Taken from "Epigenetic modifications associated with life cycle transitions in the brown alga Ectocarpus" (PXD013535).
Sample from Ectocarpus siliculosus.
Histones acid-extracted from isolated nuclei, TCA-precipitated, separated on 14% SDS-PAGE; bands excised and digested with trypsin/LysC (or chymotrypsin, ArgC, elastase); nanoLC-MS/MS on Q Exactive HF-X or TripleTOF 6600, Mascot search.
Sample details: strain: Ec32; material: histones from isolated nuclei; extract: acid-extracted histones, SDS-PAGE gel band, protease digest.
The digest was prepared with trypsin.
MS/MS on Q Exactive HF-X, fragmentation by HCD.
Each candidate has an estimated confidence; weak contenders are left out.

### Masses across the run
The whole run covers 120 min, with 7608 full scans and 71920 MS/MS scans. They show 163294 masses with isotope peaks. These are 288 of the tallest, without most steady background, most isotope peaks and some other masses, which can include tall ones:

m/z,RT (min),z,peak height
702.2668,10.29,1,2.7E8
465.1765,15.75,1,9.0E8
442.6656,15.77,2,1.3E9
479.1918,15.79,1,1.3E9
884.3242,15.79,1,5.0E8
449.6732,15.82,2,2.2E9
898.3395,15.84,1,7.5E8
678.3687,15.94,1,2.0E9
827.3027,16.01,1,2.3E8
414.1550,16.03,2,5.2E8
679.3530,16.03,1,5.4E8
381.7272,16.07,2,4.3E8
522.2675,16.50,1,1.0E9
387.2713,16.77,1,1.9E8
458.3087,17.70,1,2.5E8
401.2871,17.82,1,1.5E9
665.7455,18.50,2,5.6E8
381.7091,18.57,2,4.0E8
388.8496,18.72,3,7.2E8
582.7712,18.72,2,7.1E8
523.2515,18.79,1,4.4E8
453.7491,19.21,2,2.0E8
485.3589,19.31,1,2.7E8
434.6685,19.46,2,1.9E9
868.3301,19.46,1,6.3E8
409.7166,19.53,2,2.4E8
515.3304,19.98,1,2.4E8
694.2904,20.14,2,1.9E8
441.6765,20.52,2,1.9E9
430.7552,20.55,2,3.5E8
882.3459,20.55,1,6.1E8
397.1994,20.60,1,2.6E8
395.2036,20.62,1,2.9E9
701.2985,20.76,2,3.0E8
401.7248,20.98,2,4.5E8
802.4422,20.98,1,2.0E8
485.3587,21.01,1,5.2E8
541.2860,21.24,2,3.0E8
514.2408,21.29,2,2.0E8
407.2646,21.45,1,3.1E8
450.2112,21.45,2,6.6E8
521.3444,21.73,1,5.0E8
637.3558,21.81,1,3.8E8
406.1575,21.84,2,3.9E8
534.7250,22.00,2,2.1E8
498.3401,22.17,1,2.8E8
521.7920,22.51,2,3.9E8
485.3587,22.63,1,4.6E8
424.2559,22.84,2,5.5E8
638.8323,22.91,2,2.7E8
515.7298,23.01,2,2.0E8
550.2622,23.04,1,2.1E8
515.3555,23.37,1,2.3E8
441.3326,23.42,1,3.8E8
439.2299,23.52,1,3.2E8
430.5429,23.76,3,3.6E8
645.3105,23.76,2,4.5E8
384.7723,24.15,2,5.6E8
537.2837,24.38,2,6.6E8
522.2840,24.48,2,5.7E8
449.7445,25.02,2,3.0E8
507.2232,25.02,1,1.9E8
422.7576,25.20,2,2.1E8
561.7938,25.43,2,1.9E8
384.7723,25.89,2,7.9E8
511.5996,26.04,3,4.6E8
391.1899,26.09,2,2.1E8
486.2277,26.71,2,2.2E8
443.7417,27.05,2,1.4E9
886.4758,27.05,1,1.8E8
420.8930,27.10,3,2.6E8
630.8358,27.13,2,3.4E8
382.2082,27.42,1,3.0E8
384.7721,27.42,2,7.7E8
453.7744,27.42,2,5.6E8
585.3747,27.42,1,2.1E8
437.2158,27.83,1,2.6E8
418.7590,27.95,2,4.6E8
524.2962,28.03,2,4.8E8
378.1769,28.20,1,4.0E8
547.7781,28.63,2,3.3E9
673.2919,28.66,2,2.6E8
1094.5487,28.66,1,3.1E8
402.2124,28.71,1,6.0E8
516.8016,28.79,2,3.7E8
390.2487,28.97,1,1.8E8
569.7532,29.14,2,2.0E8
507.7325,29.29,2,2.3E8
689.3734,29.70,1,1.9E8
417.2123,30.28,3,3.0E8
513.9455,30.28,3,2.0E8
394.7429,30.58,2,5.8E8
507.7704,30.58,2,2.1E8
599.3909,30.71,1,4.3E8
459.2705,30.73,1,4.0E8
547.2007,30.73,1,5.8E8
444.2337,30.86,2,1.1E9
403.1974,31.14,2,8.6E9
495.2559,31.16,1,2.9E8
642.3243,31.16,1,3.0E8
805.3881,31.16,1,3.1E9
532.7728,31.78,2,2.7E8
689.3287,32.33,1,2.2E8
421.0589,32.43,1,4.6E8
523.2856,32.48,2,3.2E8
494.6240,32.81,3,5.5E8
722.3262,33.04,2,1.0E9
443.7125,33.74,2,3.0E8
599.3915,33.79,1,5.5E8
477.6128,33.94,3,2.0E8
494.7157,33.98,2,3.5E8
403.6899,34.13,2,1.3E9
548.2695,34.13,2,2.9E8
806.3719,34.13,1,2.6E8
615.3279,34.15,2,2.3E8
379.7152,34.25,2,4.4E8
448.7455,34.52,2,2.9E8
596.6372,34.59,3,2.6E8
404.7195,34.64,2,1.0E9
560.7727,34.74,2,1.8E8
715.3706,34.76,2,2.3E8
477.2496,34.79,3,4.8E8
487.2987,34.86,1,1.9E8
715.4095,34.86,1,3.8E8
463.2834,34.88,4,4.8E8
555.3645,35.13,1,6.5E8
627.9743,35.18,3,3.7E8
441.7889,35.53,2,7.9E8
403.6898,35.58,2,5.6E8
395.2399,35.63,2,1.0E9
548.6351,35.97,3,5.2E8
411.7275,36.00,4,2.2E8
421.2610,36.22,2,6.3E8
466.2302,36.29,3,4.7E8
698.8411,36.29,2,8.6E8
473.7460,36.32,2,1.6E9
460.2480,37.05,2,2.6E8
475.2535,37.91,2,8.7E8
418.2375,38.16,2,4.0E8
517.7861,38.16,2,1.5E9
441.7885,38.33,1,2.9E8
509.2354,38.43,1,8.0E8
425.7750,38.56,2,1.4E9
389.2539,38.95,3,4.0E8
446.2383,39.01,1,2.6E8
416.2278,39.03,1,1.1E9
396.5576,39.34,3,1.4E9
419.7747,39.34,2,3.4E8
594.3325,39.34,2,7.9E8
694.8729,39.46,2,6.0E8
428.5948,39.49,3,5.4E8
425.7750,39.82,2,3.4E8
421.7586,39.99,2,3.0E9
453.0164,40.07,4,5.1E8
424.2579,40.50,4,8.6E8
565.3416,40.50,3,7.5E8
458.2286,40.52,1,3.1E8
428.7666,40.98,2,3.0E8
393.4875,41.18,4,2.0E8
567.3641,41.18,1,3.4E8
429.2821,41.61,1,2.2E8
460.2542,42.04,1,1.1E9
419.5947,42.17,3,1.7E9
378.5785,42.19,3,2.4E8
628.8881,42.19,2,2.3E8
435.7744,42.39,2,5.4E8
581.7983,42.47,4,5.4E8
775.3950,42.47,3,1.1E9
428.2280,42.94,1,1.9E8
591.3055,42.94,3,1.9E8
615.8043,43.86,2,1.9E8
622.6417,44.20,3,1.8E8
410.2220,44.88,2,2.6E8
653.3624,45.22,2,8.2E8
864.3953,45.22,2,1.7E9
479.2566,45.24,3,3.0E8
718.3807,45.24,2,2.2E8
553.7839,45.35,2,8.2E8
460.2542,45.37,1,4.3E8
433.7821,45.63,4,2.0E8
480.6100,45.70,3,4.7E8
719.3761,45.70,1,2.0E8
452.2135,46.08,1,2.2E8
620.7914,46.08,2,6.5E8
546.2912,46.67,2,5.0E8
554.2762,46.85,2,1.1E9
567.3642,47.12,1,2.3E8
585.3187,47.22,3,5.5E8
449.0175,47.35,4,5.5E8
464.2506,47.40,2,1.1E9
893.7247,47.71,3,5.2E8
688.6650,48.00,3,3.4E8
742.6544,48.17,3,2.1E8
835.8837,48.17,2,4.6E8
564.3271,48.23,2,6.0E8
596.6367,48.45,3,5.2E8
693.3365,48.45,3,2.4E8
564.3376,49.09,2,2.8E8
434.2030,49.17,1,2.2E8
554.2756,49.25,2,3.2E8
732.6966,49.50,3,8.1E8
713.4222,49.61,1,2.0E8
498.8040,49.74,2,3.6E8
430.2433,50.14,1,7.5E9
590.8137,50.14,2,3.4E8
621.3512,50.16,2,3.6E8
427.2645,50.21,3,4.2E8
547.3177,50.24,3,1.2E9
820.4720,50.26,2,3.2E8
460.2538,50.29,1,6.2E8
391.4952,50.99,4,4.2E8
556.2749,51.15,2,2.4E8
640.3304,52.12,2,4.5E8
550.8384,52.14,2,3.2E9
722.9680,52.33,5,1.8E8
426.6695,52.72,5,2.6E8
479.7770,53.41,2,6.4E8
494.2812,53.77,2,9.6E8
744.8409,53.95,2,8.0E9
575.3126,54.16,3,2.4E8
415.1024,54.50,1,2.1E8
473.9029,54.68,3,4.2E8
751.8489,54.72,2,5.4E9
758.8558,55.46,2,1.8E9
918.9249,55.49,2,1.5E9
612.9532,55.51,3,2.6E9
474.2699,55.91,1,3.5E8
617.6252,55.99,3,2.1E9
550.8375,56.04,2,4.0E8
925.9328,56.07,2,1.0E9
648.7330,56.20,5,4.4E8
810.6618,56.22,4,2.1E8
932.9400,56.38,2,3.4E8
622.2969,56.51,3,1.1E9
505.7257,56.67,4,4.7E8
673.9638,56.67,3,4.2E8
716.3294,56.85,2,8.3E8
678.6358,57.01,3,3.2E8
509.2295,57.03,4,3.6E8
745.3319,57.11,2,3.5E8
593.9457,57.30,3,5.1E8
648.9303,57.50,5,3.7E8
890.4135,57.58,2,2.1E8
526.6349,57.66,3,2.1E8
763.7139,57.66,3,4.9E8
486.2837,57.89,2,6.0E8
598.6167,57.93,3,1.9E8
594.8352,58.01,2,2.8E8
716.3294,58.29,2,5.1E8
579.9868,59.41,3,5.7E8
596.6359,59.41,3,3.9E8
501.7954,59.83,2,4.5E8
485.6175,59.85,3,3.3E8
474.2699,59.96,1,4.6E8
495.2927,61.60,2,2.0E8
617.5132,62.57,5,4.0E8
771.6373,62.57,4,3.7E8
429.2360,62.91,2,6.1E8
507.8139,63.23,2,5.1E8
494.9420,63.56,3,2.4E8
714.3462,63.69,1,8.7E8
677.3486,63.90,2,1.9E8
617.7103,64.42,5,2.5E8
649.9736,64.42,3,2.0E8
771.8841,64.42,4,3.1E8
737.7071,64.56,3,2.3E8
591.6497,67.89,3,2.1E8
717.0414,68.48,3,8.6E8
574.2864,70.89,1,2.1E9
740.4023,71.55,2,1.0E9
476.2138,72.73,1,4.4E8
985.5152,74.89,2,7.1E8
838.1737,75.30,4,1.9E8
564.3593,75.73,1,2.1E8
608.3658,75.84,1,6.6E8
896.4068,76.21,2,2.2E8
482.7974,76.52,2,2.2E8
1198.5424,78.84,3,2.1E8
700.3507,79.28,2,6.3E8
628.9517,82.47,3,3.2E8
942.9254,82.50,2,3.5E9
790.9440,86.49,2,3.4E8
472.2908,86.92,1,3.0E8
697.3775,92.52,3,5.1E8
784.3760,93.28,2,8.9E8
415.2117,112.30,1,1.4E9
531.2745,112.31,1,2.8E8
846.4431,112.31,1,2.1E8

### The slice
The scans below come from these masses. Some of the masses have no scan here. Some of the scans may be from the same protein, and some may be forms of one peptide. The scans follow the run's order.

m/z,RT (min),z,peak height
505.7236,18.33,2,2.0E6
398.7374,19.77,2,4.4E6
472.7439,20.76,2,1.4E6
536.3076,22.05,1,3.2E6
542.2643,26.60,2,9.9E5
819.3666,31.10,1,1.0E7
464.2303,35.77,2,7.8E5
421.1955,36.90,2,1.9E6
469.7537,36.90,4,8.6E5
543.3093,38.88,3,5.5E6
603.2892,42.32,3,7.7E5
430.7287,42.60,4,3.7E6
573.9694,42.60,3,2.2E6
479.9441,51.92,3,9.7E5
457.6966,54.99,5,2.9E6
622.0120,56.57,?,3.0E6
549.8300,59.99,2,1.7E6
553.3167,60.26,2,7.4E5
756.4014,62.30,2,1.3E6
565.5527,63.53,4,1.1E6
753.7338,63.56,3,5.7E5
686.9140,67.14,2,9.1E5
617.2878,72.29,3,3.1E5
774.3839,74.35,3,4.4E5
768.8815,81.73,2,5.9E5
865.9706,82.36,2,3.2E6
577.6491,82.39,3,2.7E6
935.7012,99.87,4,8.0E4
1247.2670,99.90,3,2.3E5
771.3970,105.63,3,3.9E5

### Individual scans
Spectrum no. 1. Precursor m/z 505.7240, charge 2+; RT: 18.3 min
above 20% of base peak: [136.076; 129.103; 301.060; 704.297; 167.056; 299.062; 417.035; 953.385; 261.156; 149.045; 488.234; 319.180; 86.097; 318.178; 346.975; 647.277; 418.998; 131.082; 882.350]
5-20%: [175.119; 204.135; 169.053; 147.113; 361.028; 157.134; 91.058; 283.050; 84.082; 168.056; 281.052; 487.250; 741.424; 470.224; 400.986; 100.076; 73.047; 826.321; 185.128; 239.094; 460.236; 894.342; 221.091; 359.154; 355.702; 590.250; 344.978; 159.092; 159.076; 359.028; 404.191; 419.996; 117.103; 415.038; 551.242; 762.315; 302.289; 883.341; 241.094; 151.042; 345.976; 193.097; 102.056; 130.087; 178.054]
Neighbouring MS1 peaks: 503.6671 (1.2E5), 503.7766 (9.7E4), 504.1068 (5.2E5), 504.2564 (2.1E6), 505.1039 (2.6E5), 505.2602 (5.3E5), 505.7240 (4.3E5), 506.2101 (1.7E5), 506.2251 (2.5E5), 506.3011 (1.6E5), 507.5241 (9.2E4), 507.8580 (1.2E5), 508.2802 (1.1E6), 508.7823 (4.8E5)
Best match: IASEC[Carbamidomethyl]M[Oxidation]QR, probability 0.80
Source protein: Pyrophosphate-dependent phosphofructose kinase (Esi_0216_0030, D7FRM0), if the peptide is right
Fragment ions:
86.097,imm(L/I)
102.056,imm(E)
157.134,a2+
175.119,y1+
185.128,b2+
762.315,y6-CH4SO+
826.321,y6+
Probable co-eluting peptide: SGYGGGEGGDR [z=2] - y4+ 404.191, y6+ 590.250, y7+ 647.277, y8+ 704.297

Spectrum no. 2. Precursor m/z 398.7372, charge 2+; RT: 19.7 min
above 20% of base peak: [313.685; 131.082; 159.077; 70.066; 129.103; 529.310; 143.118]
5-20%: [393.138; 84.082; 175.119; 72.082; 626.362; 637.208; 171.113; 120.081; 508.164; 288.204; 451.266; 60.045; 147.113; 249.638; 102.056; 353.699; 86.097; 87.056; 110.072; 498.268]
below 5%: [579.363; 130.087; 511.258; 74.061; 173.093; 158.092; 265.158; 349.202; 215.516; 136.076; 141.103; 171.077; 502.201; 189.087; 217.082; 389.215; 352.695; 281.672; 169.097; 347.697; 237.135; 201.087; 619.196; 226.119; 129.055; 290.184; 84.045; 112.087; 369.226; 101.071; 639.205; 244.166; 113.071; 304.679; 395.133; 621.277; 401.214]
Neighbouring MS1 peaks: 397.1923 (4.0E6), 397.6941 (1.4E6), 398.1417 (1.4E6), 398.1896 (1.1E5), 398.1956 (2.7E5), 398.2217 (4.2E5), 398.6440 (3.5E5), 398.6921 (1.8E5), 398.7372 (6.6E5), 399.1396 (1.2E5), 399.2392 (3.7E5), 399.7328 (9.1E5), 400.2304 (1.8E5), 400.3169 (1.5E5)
Best match: not identified

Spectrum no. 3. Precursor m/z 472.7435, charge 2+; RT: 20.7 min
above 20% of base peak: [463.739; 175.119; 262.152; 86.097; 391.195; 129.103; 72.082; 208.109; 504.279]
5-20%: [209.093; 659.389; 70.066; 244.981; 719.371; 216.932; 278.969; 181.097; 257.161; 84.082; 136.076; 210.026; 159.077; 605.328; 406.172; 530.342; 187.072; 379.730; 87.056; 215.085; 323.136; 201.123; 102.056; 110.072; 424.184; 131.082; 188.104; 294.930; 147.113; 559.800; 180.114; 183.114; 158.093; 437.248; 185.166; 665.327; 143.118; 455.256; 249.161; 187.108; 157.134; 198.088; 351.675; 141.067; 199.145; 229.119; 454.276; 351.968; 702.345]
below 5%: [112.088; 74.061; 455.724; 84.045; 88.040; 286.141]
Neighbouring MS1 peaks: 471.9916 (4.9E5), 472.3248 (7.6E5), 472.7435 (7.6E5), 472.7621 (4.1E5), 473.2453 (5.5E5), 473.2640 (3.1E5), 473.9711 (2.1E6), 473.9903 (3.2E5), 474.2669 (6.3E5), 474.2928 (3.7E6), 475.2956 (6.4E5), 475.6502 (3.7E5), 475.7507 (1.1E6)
Best match: QPNTIESR, probability 0.99
Source protein: Pyrophosphate-dependent phosphofructose kinase (Esi_0216_0030, D7FRM0)
Fragment ions:
70.066,imm(P)
74.061,imm(T)
84.045,imm(E-H2O)
86.097,imm(L/I)
87.056,imm(N)
102.056,imm(E)
112.088,imm(R-NH3)
158.093,y1-NH3+
175.119,y1+
208.109,b2-H2O+
209.093,b2-NH3+
262.152,y2+
323.136,b3-NH3+
351.675,y6-NH3++
391.195,y3+
424.184,b4-NH3+
463.739,prec-H2O++
504.279,y4+
605.328,y5+
665.327,b6-H2O+
702.345,y6-NH3+
719.371,y6+

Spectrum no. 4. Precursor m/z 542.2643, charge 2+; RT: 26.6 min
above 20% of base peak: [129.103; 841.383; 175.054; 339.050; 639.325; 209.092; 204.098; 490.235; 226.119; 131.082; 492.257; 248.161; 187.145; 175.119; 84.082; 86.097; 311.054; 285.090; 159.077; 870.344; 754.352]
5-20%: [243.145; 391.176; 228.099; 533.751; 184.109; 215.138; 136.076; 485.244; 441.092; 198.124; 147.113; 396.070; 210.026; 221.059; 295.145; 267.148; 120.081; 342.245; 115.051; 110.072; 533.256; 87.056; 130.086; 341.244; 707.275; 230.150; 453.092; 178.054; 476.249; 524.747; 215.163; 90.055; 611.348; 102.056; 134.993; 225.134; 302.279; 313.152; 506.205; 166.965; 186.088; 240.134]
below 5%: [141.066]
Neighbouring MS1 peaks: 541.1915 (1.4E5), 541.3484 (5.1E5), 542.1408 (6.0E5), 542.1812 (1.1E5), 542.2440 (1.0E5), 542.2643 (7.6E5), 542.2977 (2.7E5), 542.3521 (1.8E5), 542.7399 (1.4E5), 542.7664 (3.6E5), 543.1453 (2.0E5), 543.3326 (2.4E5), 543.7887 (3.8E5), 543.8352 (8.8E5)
Best match: NKSDFPGYR, probability 0.99
Source protein: Trigger factor ribosome-binding bacterial domain-containing protein (Esi_0195_0023, D7FPQ2)
Fragment ions:
84.082,imm(K-NH3)
87.056,a1+
120.081,imm(F)
136.076,imm(Y)
175.119,y1+
225.134,b2-H2O+
226.119,b2-NH3+
243.145,b2+
313.152,b3-NH3+
485.244,y8++
492.257,y4+
533.256,prec-H2O++
533.751,prec-NH3++
639.325,y5+
754.352,y6+
841.383,y7+

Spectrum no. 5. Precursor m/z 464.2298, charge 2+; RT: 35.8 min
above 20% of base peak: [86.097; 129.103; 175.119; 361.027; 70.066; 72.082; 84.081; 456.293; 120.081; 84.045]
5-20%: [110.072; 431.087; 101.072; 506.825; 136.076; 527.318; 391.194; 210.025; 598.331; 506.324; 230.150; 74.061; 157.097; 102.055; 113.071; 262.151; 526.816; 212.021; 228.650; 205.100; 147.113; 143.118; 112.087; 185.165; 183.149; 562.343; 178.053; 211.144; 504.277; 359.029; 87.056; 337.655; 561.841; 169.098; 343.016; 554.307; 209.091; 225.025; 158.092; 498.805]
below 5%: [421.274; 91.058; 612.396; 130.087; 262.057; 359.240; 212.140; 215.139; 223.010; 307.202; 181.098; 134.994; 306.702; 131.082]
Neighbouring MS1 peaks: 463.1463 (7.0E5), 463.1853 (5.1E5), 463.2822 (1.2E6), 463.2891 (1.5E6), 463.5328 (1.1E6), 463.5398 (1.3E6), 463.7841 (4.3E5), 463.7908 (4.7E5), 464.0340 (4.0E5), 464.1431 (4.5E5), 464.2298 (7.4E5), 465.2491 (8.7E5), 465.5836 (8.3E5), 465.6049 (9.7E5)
Compared with scan 3, the neutral mass is about 17.03 Da lighter. The peaks in common include scan 3's y1+, y2+, y3+ and y4+.
Best match: [Gln->pyro-Glu]-QPNTIESR, probability 0.95
Source protein: Pyrophosphate-dependent phosphofructose kinase (Esi_0216_0030, D7FRM0)
Fragment ions:
70.066,imm(P)
74.061,imm(T)
84.045,a1+
86.097,imm(L/I)
87.056,imm(N)
101.072,imm(Q)
102.055,imm(E)
112.087,imm(R-NH3)
158.092,y1-NH3+
175.119,y1+
181.098,a2+
209.091,b2+
262.151,y2+
391.194,y3+
504.277,y4+

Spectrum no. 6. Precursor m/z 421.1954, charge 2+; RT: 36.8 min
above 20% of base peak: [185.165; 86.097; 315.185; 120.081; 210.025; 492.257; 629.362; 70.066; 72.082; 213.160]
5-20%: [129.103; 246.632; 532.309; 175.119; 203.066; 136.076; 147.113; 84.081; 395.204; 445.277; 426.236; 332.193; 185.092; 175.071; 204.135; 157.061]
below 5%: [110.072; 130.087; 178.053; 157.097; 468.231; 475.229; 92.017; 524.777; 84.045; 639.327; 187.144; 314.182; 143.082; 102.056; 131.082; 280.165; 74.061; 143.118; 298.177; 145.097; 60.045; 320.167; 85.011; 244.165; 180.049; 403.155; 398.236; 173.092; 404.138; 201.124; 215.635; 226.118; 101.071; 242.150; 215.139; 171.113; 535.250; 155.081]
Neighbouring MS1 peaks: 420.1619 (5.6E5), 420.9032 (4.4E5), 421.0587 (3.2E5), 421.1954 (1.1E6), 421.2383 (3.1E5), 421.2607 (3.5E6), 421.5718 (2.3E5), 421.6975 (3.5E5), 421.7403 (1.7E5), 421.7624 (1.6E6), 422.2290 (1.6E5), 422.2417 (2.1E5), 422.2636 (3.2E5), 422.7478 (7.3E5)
Relative to scan 4, this peptide measures about 242.14 Da lighter. The peaks in common include that scan's y1+, y4+ and y5+.
Best match: SDFPGYR, probability 0.90
Source protein: Trigger factor ribosome-binding bacterial domain-containing protein (Esi_0195_0023, D7FPQ2)
Fragment ions:
60.045,a1+
70.066,imm(P)
120.081,imm(F)
136.076,imm(Y)
175.071,a2+
175.119,y1+
203.066,b2+
246.632,y4++
320.167,y5++
395.204,y3+
475.229,y4-NH3+
492.257,y4+
639.327,y5+

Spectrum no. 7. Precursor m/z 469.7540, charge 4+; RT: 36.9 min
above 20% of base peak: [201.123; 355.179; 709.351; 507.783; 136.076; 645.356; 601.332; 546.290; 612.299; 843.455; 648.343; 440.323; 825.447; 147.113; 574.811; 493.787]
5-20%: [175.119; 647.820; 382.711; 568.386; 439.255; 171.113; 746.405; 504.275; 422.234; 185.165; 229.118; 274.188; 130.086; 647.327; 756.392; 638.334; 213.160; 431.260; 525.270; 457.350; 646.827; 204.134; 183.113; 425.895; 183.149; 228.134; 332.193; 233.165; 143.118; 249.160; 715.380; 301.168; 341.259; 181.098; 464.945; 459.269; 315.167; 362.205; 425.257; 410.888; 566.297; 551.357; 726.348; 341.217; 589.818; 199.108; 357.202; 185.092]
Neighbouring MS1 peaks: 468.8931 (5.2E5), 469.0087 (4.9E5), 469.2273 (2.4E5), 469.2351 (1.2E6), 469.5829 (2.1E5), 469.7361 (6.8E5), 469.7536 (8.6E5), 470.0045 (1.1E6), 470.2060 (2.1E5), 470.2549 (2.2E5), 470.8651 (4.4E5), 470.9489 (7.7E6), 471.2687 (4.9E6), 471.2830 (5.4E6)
Best match: RAGPRPELHFNPTEVR, probability 0.99
Source protein: Pyrophosphate-dependent phosphofructose kinase (Esi_0216_0030, D7FRM0)
Fragment ions:
175.119,y1+
274.188,y2+
301.168,y5++
382.711,b7++
425.895,b11+++
439.255,b8++
504.275,y4+
507.783,b9++
601.332,y5+
638.334,b11++
715.380,y6+
746.405,b7-H2O+

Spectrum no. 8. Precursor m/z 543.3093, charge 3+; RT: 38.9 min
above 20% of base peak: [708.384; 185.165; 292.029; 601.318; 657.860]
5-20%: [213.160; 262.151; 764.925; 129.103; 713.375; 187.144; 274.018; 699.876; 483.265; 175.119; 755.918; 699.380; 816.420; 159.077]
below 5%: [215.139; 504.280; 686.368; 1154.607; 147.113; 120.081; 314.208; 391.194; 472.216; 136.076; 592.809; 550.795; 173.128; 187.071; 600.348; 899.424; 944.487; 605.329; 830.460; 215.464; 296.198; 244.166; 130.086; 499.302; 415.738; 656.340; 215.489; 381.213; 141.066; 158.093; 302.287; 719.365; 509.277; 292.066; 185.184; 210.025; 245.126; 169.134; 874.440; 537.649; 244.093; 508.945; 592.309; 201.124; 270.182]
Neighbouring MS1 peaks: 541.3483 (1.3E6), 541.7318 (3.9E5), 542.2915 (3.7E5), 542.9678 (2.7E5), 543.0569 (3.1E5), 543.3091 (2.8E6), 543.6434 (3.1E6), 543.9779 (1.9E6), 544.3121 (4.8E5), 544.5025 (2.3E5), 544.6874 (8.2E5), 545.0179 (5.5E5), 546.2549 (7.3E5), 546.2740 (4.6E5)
Relative to scan 3, the neutral mass is about 683.43 Da heavier. Shared peaks include scan 3's y1+, y2+, y3+, y4+, y5+ and y6+.
Best match: VLTITRQPNTIESR, probability 0.99
Source protein: Pyrophosphate-dependent phosphofructose kinase (Esi_0216_0030, D7FRM0)
Fragment ions:
158.093,y1-NH3+
175.119,y1+
185.165,a2+
187.144,LT-CO internal
213.160,b2+
215.139,LT internal
245.126,y2-NH3+
262.151,y2+
296.198,b3-H2O+
314.208,b3+
391.194,y3+
483.265,TRQP internal
499.302,ITRQ internal
504.280,y4+
550.795,y9++
592.309,y10-H2O++
592.809,y10-NH3++
601.318,y10++
605.329,y5+
657.860,y11++
699.380,y12-H2O++
699.876,y12-NH3++
708.384,y12++
719.365,y6+
755.918,y13-H2O++
764.925,y13++
816.420,y7+
944.487,y8+

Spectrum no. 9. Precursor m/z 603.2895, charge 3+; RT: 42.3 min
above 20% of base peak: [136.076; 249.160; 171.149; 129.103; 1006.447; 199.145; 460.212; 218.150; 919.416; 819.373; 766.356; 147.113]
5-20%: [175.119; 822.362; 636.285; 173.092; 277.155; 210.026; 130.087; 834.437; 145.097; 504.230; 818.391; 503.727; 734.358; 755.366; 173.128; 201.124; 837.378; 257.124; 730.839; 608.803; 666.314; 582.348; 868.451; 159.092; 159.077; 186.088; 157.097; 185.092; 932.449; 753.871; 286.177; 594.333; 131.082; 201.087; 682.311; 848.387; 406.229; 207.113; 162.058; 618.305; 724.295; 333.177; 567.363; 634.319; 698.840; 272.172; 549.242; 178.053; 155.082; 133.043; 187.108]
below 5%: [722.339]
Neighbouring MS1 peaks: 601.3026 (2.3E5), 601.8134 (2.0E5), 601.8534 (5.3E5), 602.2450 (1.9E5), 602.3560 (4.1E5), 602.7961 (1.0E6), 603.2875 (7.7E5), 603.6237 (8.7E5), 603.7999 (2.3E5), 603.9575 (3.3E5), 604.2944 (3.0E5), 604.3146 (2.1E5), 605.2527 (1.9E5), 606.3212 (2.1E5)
Best match: LYAEDNGLIHM[Oxidation]ETSAK, probability 0.99
Source protein: Rab5, RAB family GTPase (Rab5, D7FJC7)
Fragment ions:
129.103,y1-H2O+
130.087,y1-NH3+
136.076,imm(Y)
147.113,y1+
201.124,y2-NH3+
218.150,y2+
249.160,a2+
277.155,b2+
406.229,y4+
608.803,y11++
618.305,y6-CH4SO+
634.319,y12-CH4SO++
666.314,y12++
682.311,y6+
698.840,y13-CH4SO++
730.839,y13++
734.358,y14-CH4SO++
755.366,y7-CH4SO+
766.356,y14++
819.373,y7+
868.451,y8-CH4SO+
932.449,y8+
Probable co-eluting peptide: VVSPWSSEDAK [z=2] - b2+ 199.145, b3+ 286.177, y3+ 333.177, y6+ 636.285, y7+ 822.362, y8+ 919.416, y9+ 1006.447

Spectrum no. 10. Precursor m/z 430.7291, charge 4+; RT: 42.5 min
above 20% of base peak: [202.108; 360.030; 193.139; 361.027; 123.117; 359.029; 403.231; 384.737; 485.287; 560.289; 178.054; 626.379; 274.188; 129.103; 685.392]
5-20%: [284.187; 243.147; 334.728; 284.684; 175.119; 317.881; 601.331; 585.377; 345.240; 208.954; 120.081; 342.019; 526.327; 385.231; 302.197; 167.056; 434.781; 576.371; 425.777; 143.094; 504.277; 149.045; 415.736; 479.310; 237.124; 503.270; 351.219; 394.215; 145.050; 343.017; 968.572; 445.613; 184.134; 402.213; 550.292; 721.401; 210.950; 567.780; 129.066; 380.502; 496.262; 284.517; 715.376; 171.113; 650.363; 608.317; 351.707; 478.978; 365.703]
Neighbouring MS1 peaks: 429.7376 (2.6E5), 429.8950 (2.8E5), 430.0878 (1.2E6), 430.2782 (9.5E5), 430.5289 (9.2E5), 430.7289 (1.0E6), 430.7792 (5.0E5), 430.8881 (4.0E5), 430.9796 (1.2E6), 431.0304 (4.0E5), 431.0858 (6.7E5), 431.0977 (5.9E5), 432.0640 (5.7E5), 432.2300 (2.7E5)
Relative to scan 7, the neutral mass is about 156.10 Da lighter. Recurring here: that scan's y1+, y2+, y4+, y5+ and y6+. Moved by the same mass, divided by the ion's charge: that scan's b11++ to 560.289 (b10++ here).
Best match: AGPRPELHFNPTEVR, probability 0.99
Source protein: Pyrophosphate-dependent phosphofructose kinase (Esi_0216_0030, D7FRM0)
Fragment ions:
120.081,imm(F)
129.066,b2+
175.119,y1+
274.188,y2+
403.231,y3+
503.270,b9++
504.277,y4+
550.292,y14+++
560.289,b10++
601.331,y5+
608.317,b6+
715.376,y6+
721.401,b7+

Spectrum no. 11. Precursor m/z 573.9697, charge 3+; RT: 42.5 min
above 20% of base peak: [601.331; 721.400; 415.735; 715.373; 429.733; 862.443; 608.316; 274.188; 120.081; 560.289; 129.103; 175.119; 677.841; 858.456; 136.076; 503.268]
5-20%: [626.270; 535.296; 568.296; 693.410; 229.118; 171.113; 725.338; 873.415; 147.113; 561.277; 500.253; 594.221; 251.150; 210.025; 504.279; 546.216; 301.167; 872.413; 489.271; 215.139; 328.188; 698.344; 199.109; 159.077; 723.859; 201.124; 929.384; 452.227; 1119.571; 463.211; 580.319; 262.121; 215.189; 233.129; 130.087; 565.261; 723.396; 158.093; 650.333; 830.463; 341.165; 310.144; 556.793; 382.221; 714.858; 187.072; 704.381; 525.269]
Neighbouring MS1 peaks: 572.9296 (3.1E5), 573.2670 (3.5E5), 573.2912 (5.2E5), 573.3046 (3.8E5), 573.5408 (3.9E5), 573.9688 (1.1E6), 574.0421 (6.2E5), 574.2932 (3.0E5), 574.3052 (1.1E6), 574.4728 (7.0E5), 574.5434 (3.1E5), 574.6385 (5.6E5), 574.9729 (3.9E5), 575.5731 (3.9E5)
The same neutral mass as scan 10, in a different charge state and at about the same time. Recurring here: scan 10's b7+, b9++, b10++, y1+, y2+, y4+, y5+ and y6+.
Best match: AGPRPELHFNPTEVR, probability 0.99
Source protein: Pyrophosphate-dependent phosphofructose kinase (Esi_0216_0030, D7FRM0)
Fragment ions:
120.081,imm(F)
158.093,y1-NH3+
171.113,PT-CO internal
175.119,y1+
199.109,PT internal
201.124,EV-CO internal
229.118,EV internal
251.150,LH internal
262.121,FN internal
274.188,y2+
301.167,y5++
382.221,b4+
429.733,b8++
500.253,y8++
503.268,b9++
504.279,y4+
556.793,y9++
560.289,b10++
568.296,prec-NH3+++
580.319,a6+
601.331,y5+
608.316,b6+
650.333,b12-H2O++
693.410,a7+
698.344,y6-NH3+
714.858,b13-H2O++
715.373,y6+
721.400,b7+
723.859,b13++
830.463,a8+
858.456,b8+
862.443,y7+
1119.571,b10+

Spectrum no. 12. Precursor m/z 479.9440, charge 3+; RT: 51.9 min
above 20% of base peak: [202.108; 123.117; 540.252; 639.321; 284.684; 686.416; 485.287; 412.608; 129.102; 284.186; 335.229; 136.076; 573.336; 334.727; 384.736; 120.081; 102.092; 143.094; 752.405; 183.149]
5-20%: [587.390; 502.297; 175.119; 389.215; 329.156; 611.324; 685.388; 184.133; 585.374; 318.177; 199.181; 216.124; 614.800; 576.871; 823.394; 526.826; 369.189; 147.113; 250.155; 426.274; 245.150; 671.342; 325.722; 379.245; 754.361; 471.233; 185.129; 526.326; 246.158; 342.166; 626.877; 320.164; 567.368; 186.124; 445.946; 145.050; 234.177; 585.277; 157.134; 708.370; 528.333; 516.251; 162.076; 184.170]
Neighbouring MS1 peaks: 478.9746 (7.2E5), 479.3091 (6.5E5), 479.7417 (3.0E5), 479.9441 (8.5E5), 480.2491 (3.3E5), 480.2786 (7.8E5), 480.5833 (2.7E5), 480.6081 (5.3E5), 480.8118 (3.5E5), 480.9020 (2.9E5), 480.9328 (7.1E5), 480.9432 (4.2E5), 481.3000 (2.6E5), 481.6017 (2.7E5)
Best match: RGDPNVIIALAGNK, probability 0.99
Source protein: Rab5, RAB family GTPase (Rab5, D7FJC7)
Fragment ions:
129.102,y1-H2O+
147.113,y1+
318.177,y3+
320.164,b6++
329.156,b3+
389.215,y4+
502.297,y5+
540.252,b5+
573.336,y6+
611.324,a6+
639.321,b6+
686.416,y7+
752.405,b7+

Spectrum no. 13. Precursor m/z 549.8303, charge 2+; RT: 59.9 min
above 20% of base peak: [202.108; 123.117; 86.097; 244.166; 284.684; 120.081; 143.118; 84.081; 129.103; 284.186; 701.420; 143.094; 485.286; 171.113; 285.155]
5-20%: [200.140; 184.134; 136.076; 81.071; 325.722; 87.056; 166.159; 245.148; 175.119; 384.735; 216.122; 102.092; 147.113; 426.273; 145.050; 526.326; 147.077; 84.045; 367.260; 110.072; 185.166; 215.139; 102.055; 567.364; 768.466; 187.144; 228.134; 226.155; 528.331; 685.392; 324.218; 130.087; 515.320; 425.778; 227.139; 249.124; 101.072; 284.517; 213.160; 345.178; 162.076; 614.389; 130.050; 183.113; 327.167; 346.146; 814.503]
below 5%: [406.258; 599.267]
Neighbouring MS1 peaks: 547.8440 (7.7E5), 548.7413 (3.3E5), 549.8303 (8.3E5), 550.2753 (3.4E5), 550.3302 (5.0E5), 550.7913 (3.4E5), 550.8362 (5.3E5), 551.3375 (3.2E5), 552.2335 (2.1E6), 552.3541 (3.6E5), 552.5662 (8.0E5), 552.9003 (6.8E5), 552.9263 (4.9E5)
Best match: GLNISVTGIPK, probability 0.99
Source protein: Pyrophosphate-dependent phosphofructose kinase (Esi_0216_0030, D7FRM0)
Fragment ions:
84.081,imm(K-NH3)
86.097,imm(L/I)
87.056,imm(N)
129.103,y1-H2O+
130.087,y1-NH3+
143.118,a2+
147.113,y1+
171.113,b2+
226.155,y2-H2O+
227.139,y2-NH3+
244.166,y2+
285.155,b3+
345.178,SVTG internal
515.320,y5+
614.389,y6+
685.392,b7+
701.420,y7+
814.503,y8+

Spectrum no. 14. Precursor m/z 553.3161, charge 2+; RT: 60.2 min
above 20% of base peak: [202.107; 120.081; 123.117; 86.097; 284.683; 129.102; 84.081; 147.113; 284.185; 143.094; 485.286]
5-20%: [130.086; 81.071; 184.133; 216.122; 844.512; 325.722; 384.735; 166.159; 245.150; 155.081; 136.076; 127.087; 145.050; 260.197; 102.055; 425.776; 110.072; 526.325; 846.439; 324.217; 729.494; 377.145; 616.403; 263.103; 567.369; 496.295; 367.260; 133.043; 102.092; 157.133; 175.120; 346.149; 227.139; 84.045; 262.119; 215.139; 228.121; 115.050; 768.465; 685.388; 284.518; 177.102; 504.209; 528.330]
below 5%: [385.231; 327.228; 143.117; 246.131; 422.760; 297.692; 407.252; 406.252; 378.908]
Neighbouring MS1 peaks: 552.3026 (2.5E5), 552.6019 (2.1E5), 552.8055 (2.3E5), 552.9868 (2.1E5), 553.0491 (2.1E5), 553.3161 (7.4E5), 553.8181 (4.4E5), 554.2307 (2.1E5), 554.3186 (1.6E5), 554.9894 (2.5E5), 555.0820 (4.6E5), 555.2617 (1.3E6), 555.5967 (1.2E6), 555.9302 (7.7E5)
Best match: GGFDLDKIIK, probability 0.99
Source protein: Pyrophosphate-dependent phosphofructose kinase (Esi_0216_0030, D7FRM0)
Fragment ions:
84.081,imm(K-NH3)
86.097,imm(L/I)
115.050,b2+
120.081,imm(F)
129.102,y1-H2O+
130.086,y1-NH3+
147.113,y1+
260.197,y2+
262.119,b3+
377.145,b4+
422.760,y7++
496.295,y8++
616.403,y5+
729.494,y6+
844.512,y7+
846.439,b8+

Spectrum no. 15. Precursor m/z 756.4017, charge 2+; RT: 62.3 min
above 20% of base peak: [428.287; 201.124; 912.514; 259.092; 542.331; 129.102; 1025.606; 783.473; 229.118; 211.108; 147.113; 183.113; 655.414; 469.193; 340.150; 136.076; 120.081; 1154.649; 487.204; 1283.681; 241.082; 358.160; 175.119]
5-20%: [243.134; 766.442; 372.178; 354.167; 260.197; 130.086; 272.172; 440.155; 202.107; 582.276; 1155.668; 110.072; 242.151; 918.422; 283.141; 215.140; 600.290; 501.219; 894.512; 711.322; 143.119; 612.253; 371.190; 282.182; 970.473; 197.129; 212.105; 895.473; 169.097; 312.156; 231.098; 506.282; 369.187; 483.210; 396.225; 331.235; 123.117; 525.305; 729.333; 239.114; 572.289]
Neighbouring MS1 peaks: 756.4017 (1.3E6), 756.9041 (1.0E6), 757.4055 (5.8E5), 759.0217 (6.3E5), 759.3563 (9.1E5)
Best match: EVEELEQLNPAIK, probability 0.99
Source protein: Trigger factor ribosome-binding bacterial domain-containing protein (Esi_0195_0023, D7FPQ2)
Fragment ions:
129.102,y1-H2O+
130.086,y1-NH3+
147.113,y1+
169.097,PA internal
201.124,a2+
211.108,b2-H2O+
212.105,NP internal
215.140,EL-CO internal
229.118,b2+
231.098,EE-CO internal
241.082,EE-H2O internal
242.151,QL internal
243.134,EL internal
259.092,EE internal
260.197,y2+
282.182,PAI internal
283.141,NPA internal
331.235,y3+
340.150,b3-H2O+
354.167,EEL-H2O internal
358.160,b3+
371.190,LEQ internal
372.178,EEL internal
396.225,LNPA internal
428.287,y4+
469.193,b4-H2O+
487.204,b4+
501.219,EELE internal
525.305,y5-NH3+
542.331,y5+
572.289,a5+
582.276,b5-H2O+
600.290,b5+
655.414,y6+
711.322,b6-H2O+
729.333,b6+
766.442,y7-NH3+
783.473,y7+
894.512,y8-H2O+
912.514,y8+
970.473,b8+
1025.606,y9+
1154.649,y10+
1283.681,y11+

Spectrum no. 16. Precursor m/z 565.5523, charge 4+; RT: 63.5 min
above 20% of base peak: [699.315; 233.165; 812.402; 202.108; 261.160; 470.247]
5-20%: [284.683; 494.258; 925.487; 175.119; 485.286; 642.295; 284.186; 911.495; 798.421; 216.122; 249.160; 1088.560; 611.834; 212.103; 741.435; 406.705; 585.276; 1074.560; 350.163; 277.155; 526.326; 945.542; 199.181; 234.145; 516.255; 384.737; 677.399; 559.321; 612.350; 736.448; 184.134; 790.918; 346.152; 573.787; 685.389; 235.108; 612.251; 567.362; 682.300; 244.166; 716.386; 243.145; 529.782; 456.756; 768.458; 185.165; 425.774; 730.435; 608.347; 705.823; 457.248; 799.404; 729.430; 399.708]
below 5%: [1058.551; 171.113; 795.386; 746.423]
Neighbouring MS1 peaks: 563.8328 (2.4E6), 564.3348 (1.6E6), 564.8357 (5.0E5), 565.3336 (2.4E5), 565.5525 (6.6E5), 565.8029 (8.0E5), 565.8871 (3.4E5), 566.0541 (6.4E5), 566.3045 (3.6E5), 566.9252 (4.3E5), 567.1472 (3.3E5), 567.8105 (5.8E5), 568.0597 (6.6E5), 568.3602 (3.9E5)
Best match: FLVDNKVNQLYIIGGDGTHR, probability 0.99
Source protein: Pyrophosphate-dependent phosphofructose kinase (Esi_0216_0030, D7FRM0)
Fragment ions:
171.113,IG internal
175.119,y1+
233.165,a2+
243.145,NK internal
249.160,LY-CO internal
261.160,b2+
277.155,LY internal
350.163,y7++
406.705,y8++
456.756,b8-H2O++
457.248,b4-H2O+
470.247,y4+
529.782,b9++
585.276,y5+
642.295,y6+
699.315,y7+
812.402,y8+
925.487,y9+
1088.560,y10+

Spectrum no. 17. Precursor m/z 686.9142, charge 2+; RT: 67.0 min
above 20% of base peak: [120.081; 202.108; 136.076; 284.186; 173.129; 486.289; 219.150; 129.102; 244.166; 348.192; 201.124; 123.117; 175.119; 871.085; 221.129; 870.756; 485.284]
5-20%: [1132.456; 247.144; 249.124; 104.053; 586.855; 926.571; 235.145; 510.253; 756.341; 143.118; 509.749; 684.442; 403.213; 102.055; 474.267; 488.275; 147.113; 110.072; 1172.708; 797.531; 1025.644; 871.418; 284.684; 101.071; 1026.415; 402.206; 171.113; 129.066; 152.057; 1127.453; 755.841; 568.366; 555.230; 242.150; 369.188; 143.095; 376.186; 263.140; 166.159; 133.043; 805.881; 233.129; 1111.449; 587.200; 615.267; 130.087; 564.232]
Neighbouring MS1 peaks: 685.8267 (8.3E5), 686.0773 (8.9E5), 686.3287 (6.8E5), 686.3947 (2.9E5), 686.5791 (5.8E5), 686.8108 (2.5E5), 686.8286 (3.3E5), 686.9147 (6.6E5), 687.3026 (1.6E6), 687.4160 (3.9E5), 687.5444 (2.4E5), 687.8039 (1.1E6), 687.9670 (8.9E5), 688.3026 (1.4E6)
Best match: SIFVEIAQKLPK, probability 0.99
Source protein: Rab5, RAB family GTPase (Rab5, D7FJC7)
Fragment ions:
101.071,imm(Q)
102.055,imm(E)
120.081,imm(F)
129.102,y1-H2O+
130.087,y1-NH3+
147.113,y1+
173.129,a2+
201.124,b2+
244.166,y2+
348.192,b3+
376.186,FVE internal
586.855,y10++
684.442,y6+
797.531,y7+
926.571,y8+
1025.644,y9+
1172.708,y10+

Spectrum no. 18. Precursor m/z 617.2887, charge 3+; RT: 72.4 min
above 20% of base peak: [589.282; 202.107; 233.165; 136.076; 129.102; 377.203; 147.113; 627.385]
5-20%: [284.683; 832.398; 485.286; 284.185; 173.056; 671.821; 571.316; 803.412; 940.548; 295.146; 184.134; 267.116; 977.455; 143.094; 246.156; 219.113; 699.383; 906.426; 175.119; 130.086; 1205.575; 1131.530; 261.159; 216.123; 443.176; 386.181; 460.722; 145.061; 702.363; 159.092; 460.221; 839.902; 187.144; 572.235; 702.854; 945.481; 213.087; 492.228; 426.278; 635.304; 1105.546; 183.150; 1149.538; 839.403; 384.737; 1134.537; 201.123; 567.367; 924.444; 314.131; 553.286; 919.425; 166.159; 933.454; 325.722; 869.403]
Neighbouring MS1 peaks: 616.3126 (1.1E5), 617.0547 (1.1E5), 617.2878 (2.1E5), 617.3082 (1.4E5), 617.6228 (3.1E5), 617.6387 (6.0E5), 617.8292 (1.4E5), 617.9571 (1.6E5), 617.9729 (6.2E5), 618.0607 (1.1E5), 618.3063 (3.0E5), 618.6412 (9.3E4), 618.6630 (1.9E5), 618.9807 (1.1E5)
Best match: GDGSEADIKNDIEDMLK, probability 0.90
Source protein: Trigger factor ribosome-binding bacterial domain-containing protein (Esi_0195_0023, D7FPQ2)
Fragment ions:
129.102,y1-H2O+
130.086,y1-NH3+
145.061,a2+
147.113,y1+
173.056,b2+
553.286,y9++
635.304,y5+
702.854,y12++
839.403,y15++
839.902,y15++ M+1
977.455,y8+
1105.546,y9+

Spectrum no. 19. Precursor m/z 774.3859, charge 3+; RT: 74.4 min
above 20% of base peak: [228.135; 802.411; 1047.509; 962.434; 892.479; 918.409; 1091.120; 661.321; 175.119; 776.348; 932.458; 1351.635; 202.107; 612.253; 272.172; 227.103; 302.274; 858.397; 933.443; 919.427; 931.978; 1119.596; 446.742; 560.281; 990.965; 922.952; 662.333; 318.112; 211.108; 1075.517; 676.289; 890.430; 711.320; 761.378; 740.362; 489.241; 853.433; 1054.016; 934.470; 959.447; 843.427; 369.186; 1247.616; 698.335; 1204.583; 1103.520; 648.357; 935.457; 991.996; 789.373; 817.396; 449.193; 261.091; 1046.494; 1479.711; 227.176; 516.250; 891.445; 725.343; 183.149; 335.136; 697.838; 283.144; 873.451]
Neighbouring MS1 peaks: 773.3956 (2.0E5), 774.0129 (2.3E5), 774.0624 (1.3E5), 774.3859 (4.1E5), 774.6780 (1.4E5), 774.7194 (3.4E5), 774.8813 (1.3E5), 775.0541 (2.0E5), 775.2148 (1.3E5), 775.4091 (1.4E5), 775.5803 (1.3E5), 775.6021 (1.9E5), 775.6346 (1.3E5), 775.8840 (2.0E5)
Best match: VQLDDATVKFEIWDTAGQER, probability 0.99
Source protein: Rab5, RAB family GTPase (Rab5, D7FJC7)
Fragment ions:
175.119,y1+
211.108,b2-NH3+
228.135,b2+
489.241,y4+
560.281,y5+
661.321,y6+
725.343,b7-H2O+
740.362,y12++
776.348,y7+
933.443,y16++
962.434,y8+
990.965,y17++
1047.509,y18++
1075.517,y9+
1204.583,y10+
1351.635,y11+
1479.711,y12+

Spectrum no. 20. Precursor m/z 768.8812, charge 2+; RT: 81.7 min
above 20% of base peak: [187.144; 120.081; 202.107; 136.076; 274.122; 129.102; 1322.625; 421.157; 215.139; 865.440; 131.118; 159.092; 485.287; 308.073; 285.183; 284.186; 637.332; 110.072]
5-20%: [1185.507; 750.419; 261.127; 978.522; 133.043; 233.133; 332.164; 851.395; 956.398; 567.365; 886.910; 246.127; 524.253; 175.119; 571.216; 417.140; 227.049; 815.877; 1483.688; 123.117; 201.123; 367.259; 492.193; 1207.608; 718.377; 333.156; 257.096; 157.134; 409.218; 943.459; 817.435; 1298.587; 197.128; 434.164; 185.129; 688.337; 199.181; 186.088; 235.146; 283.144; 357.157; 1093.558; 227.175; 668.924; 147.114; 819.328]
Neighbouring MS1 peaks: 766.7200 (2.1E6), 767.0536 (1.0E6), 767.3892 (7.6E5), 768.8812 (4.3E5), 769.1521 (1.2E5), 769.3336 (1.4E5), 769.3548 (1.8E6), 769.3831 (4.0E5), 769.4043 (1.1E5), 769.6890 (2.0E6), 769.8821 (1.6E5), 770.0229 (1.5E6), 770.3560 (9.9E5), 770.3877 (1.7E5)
Best match: TIDNDLDIIDRSF, probability 0.99
Source protein: Pyrophosphate-dependent phosphofructose kinase (Esi_0216_0030, D7FRM0)
Fragment ions:
120.081,imm(F)
187.144,a2+
197.128,b2-H2O+
215.139,b2+
409.218,y3+
524.253,y4+
637.332,y5+
750.419,y6+
865.440,y7+
978.522,y8+
1093.558,y9+
1207.608,y10+
1322.625,y11+

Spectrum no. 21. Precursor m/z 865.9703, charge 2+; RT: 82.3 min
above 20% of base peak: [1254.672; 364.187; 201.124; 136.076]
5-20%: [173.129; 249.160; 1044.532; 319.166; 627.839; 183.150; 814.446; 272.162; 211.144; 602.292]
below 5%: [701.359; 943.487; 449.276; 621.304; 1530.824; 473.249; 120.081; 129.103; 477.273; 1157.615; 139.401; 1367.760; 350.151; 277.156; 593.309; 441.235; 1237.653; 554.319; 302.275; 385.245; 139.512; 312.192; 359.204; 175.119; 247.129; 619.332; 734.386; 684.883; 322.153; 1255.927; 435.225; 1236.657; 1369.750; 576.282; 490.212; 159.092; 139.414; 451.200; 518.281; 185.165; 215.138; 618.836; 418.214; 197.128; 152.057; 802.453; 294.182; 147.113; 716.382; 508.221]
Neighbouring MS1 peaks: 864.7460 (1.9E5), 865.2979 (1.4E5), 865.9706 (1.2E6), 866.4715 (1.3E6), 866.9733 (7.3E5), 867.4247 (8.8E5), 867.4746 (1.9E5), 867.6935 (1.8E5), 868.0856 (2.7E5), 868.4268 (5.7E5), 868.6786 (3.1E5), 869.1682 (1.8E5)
Best match: TVYIPITELVENSPR, probability 0.99
Source protein: Pyrophosphate-dependent phosphofructose kinase (Esi_0216_0030, D7FRM0)
Fragment ions:
136.076,imm(Y)
173.129,a2+
175.119,y1+
183.150,IP-CO internal
197.128,IT-H2O internal
201.124,b2+
211.144,IP internal
215.138,IT internal
249.160,YI-CO internal
277.156,YI internal
294.182,PIT-H2O internal
312.192,PIT internal
359.204,y3+
364.187,b3+
441.235,PITE internal
449.276,a4+
473.249,y4+
477.273,b4+
554.319,PITEL internal
602.292,y5+
618.836,y11-H2O++
619.332,y11-NH3++
627.839,y11++
701.359,y6+
814.446,y7+
943.487,y8+
1044.532,y9+
1157.615,y10+
1236.657,y11-H2O+
1237.653,y11-NH3+
1254.672,y11+
1367.760,y12+
1530.824,y13+

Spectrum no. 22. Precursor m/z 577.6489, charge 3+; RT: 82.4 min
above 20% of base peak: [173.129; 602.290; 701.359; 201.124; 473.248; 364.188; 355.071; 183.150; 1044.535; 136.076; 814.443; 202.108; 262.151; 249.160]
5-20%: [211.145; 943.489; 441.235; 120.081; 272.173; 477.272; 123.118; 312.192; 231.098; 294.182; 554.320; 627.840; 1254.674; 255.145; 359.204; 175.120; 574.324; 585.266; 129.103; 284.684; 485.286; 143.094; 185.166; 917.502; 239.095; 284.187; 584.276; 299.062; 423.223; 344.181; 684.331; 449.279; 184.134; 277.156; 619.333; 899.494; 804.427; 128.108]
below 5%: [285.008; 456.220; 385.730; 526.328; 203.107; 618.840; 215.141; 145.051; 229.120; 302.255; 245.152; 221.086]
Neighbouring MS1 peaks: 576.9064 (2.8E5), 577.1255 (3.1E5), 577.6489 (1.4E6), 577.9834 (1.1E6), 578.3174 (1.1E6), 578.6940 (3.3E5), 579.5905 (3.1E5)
The same neutral mass as scan 21, at another charge and at about the same time. Recurring here: that scan's y4+, y5+, y6+, y7+, y8+, y9+, y11+ and y11++.
Best match: TVYIPITELVENSPR, probability 0.99
Source protein: Pyrophosphate-dependent phosphofructose kinase (Esi_0216_0030, D7FRM0)
Fragment ions:
136.076,imm(Y)
173.129,a2+
175.120,y1+
183.150,IP-CO internal
201.124,b2+
211.145,IP internal
215.141,IT internal
229.120,VE internal
231.098,TE internal
249.160,YI-CO internal
255.145,y2-NH3+
272.173,y2+
277.156,YI internal
294.182,PIT-H2O internal
312.192,PIT internal
344.181,ITE internal
359.204,y3+
364.188,b3+
441.235,PITE internal
449.279,a4+
456.220,y4-NH3+
473.248,y4+
477.272,b4+
554.320,PITEL internal
574.324,b5+
584.276,y5-H2O+
585.266,y5-NH3+
602.290,y5+
618.840,y11-H2O++
627.840,y11++
684.331,y6-NH3+
701.359,y6+
814.443,y7+
899.494,b8-H2O+
917.502,b8+
943.489,y8+
1044.535,y9+
1254.674,y11+

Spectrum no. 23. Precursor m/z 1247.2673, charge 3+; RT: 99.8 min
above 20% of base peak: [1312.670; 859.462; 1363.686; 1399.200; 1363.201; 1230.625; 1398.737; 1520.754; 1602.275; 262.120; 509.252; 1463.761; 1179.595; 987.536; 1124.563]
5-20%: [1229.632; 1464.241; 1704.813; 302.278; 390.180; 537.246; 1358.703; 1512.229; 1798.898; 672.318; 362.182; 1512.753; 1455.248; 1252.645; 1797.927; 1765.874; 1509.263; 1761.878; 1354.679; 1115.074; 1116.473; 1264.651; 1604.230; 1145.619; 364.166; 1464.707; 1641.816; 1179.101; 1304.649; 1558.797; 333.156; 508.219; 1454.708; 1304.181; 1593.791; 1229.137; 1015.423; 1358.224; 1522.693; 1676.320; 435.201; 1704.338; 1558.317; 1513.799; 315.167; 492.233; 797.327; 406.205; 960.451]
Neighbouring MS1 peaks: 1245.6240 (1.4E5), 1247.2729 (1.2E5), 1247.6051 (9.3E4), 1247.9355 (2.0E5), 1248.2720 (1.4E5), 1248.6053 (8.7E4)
Best match: GGFAGFYDEATPAVELTSEGVEFLQHQPGSVLGSSR, probability 0.90
Source protein: Pyrophosphate-dependent phosphofructose kinase (Esi_0216_0030, D7FRM0)
Fragment ions:
262.120,b3+
333.156,b4+
362.182,a5+
390.180,b5+
406.205,y4+
509.252,a6+
537.246,b6+
797.327,b8-H2O+
859.462,y9+
987.536,y10+
1015.423,b10+
1116.473,b11+
1124.563,y11+
1179.101,y22++
1179.595,y22++ M+1
1252.645,y12+
1304.181,y25-NH3++
1312.670,y25++
1354.679,y26-NH3++
1363.201,y26++
1398.737,y27++
1454.708,y28-NH3++
1512.229,y29-NH3++
1520.754,y29++
1593.791,y30-NH3++
1602.275,y30++
1641.816,y15+
1704.338,y32++
1797.927,y17+

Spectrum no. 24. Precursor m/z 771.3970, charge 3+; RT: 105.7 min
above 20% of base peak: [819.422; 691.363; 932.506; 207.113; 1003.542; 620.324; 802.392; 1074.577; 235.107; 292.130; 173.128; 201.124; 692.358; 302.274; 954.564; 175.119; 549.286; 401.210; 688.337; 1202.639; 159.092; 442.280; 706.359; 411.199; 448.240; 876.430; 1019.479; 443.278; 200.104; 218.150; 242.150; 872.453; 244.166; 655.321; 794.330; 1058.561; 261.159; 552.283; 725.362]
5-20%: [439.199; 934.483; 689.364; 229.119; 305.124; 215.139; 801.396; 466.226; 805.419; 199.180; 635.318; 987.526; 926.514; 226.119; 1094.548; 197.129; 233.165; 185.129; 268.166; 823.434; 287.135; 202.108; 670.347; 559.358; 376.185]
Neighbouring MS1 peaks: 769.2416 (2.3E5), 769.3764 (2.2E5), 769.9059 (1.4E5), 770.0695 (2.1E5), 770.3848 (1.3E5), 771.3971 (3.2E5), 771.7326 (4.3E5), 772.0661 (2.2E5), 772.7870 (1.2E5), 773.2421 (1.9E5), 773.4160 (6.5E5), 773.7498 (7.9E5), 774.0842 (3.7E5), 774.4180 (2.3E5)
Best match: SFGFLTAVESAQAAIQAATTEAK, probability 0.99
Source protein: Pyrophosphate-dependent phosphofructose kinase (Esi_0216_0030, D7FRM0)
Fragment ions:
185.129,AI internal
197.129,LT-H2O internal
200.104,AQ internal
201.124,y2-NH3+
207.113,a2+
215.139,LT internal
218.150,y2+
229.119,VE internal
233.165,FL-CO internal
235.107,b2+
242.150,IQ internal
261.159,FL internal
287.135,SAQ internal
292.130,b3+
401.210,y8-H2O++
439.199,b4+
448.240,y4+
549.286,y5+
552.283,b5+
620.324,y6+
635.318,b6-H2O+
691.363,y7+
706.359,b7-H2O+
802.392,y8-NH3+
805.419,b8-H2O+
819.422,y8+
823.434,b8+
932.506,y9+
1003.542,y10+
1074.577,y11+
1202.639,y12+

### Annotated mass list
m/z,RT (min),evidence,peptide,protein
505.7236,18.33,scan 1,IASEC[Carbamidomethyl]M[Oxidation]QR (uncertain),"Pyrophosphate-dependent phosphofructose kinase (D7FRM0), if the peptide is right"
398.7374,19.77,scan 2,unknown,-
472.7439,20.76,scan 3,QPNTIESR,Pyrophosphate-dependent phosphofructose kinase (D7FRM0)
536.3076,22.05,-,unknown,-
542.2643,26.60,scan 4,NKSDFPGYR,Trigger factor ribosome-binding bacterial domain-containing protein (D7FPQ2)
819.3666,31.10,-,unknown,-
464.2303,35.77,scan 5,[Gln->pyro-Glu]-QPNTIESR,Pyrophosphate-dependent phosphofructose kinase (D7FRM0)
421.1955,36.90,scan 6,SDFPGYR,Trigger factor ribosome-binding bacterial domain-containing protein (D7FPQ2)
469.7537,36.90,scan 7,RAGPRPELHFNPTEVR,Pyrophosphate-dependent phosphofructose kinase (D7FRM0)
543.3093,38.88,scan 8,VLTITRQPNTIESR,Pyrophosphate-dependent phosphofructose kinase (D7FRM0)
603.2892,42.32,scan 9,LYAEDNGLIHM[Oxidation]ETSAK,Rab5
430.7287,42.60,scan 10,AGPRPELHFNPTEVR,Pyrophosphate-dependent phosphofructose kinase (D7FRM0)
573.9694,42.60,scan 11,AGPRPELHFNPTEVR,Pyrophosphate-dependent phosphofructose kinase (D7FRM0)
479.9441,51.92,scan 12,RGDPNVIIALAGNK,Rab5
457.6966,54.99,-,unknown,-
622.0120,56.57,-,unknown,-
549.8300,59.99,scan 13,GLNISVTGIPK,Pyrophosphate-dependent phosphofructose kinase (D7FRM0)
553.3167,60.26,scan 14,GGFDLDKIIK,Pyrophosphate-dependent phosphofructose kinase (D7FRM0)
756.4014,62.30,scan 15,EVEELEQLNPAIK,Trigger factor ribosome-binding bacterial domain-containing protein (D7FPQ2)
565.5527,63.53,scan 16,FLVDNKVNQLYIIGGDGTHR,Pyrophosphate-dependent phosphofructose kinase (D7FRM0)
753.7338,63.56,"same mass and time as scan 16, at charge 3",FLVDNKVNQLYIIGGDGTHR,Pyrophosphate-dependent phosphofructose kinase (D7FRM0)
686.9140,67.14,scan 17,SIFVEIAQKLPK,Rab5
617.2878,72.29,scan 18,GDGSEADIKNDIEDMLK,Trigger factor ribosome-binding bacterial domain-containing protein (D7FPQ2)
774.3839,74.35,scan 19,VQLDDATVKFEIWDTAGQER,Rab5
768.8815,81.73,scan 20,TIDNDLDIIDRSF,Pyrophosphate-dependent phosphofructose kinase (D7FRM0)
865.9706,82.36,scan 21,TVYIPITELVENSPR,Pyrophosphate-dependent phosphofructose kinase (D7FRM0)
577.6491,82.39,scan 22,TVYIPITELVENSPR,Pyrophosphate-dependent phosphofructose kinase (D7FRM0)
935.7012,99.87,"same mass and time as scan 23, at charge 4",GGFAGFYDEATPAVELTSEGVEFLQHQPGSVLGSSR,Pyrophosphate-dependent phosphofructose kinase (D7FRM0)
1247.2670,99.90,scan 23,GGFAGFYDEATPAVELTSEGVEFLQHQPGSVLGSSR,Pyrophosphate-dependent phosphofructose kinase (D7FRM0)
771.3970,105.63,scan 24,SFGFLTAVESAQAAIQAATTEAK,Pyrophosphate-dependent phosphofructose kinase (D7FRM0)

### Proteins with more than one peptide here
- Scans 3, 5, 7, 8, 10, 11, 13, 14, 16, 20, 21, 22, 23 and 24: 11 peptides of Pyrophosphate-dependent phosphofructose kinase (Esi_0216_0030, D7FRM0). These scans cover residues 108-123, 161-226, 239-283, 446-460 and 472-485 of its 488 residues. Scan 1 may belong here too.
- Scans 4, 6, 15 and 18: 4 peptides of Trigger factor ribosome-binding bacterial domain-containing protein (Esi_0195_0023, D7FPQ2). These scans cover residues 48-60, 100-108 and 147-163 of its 200 residues.
- Scans 9, 12, 17 and 19: 4 peptides of Rab5, RAB family GTPase (Rab5, D7FJC7). These scans cover residues 50-69, 109-122, 138-153 and 160-171 of its 195 residues.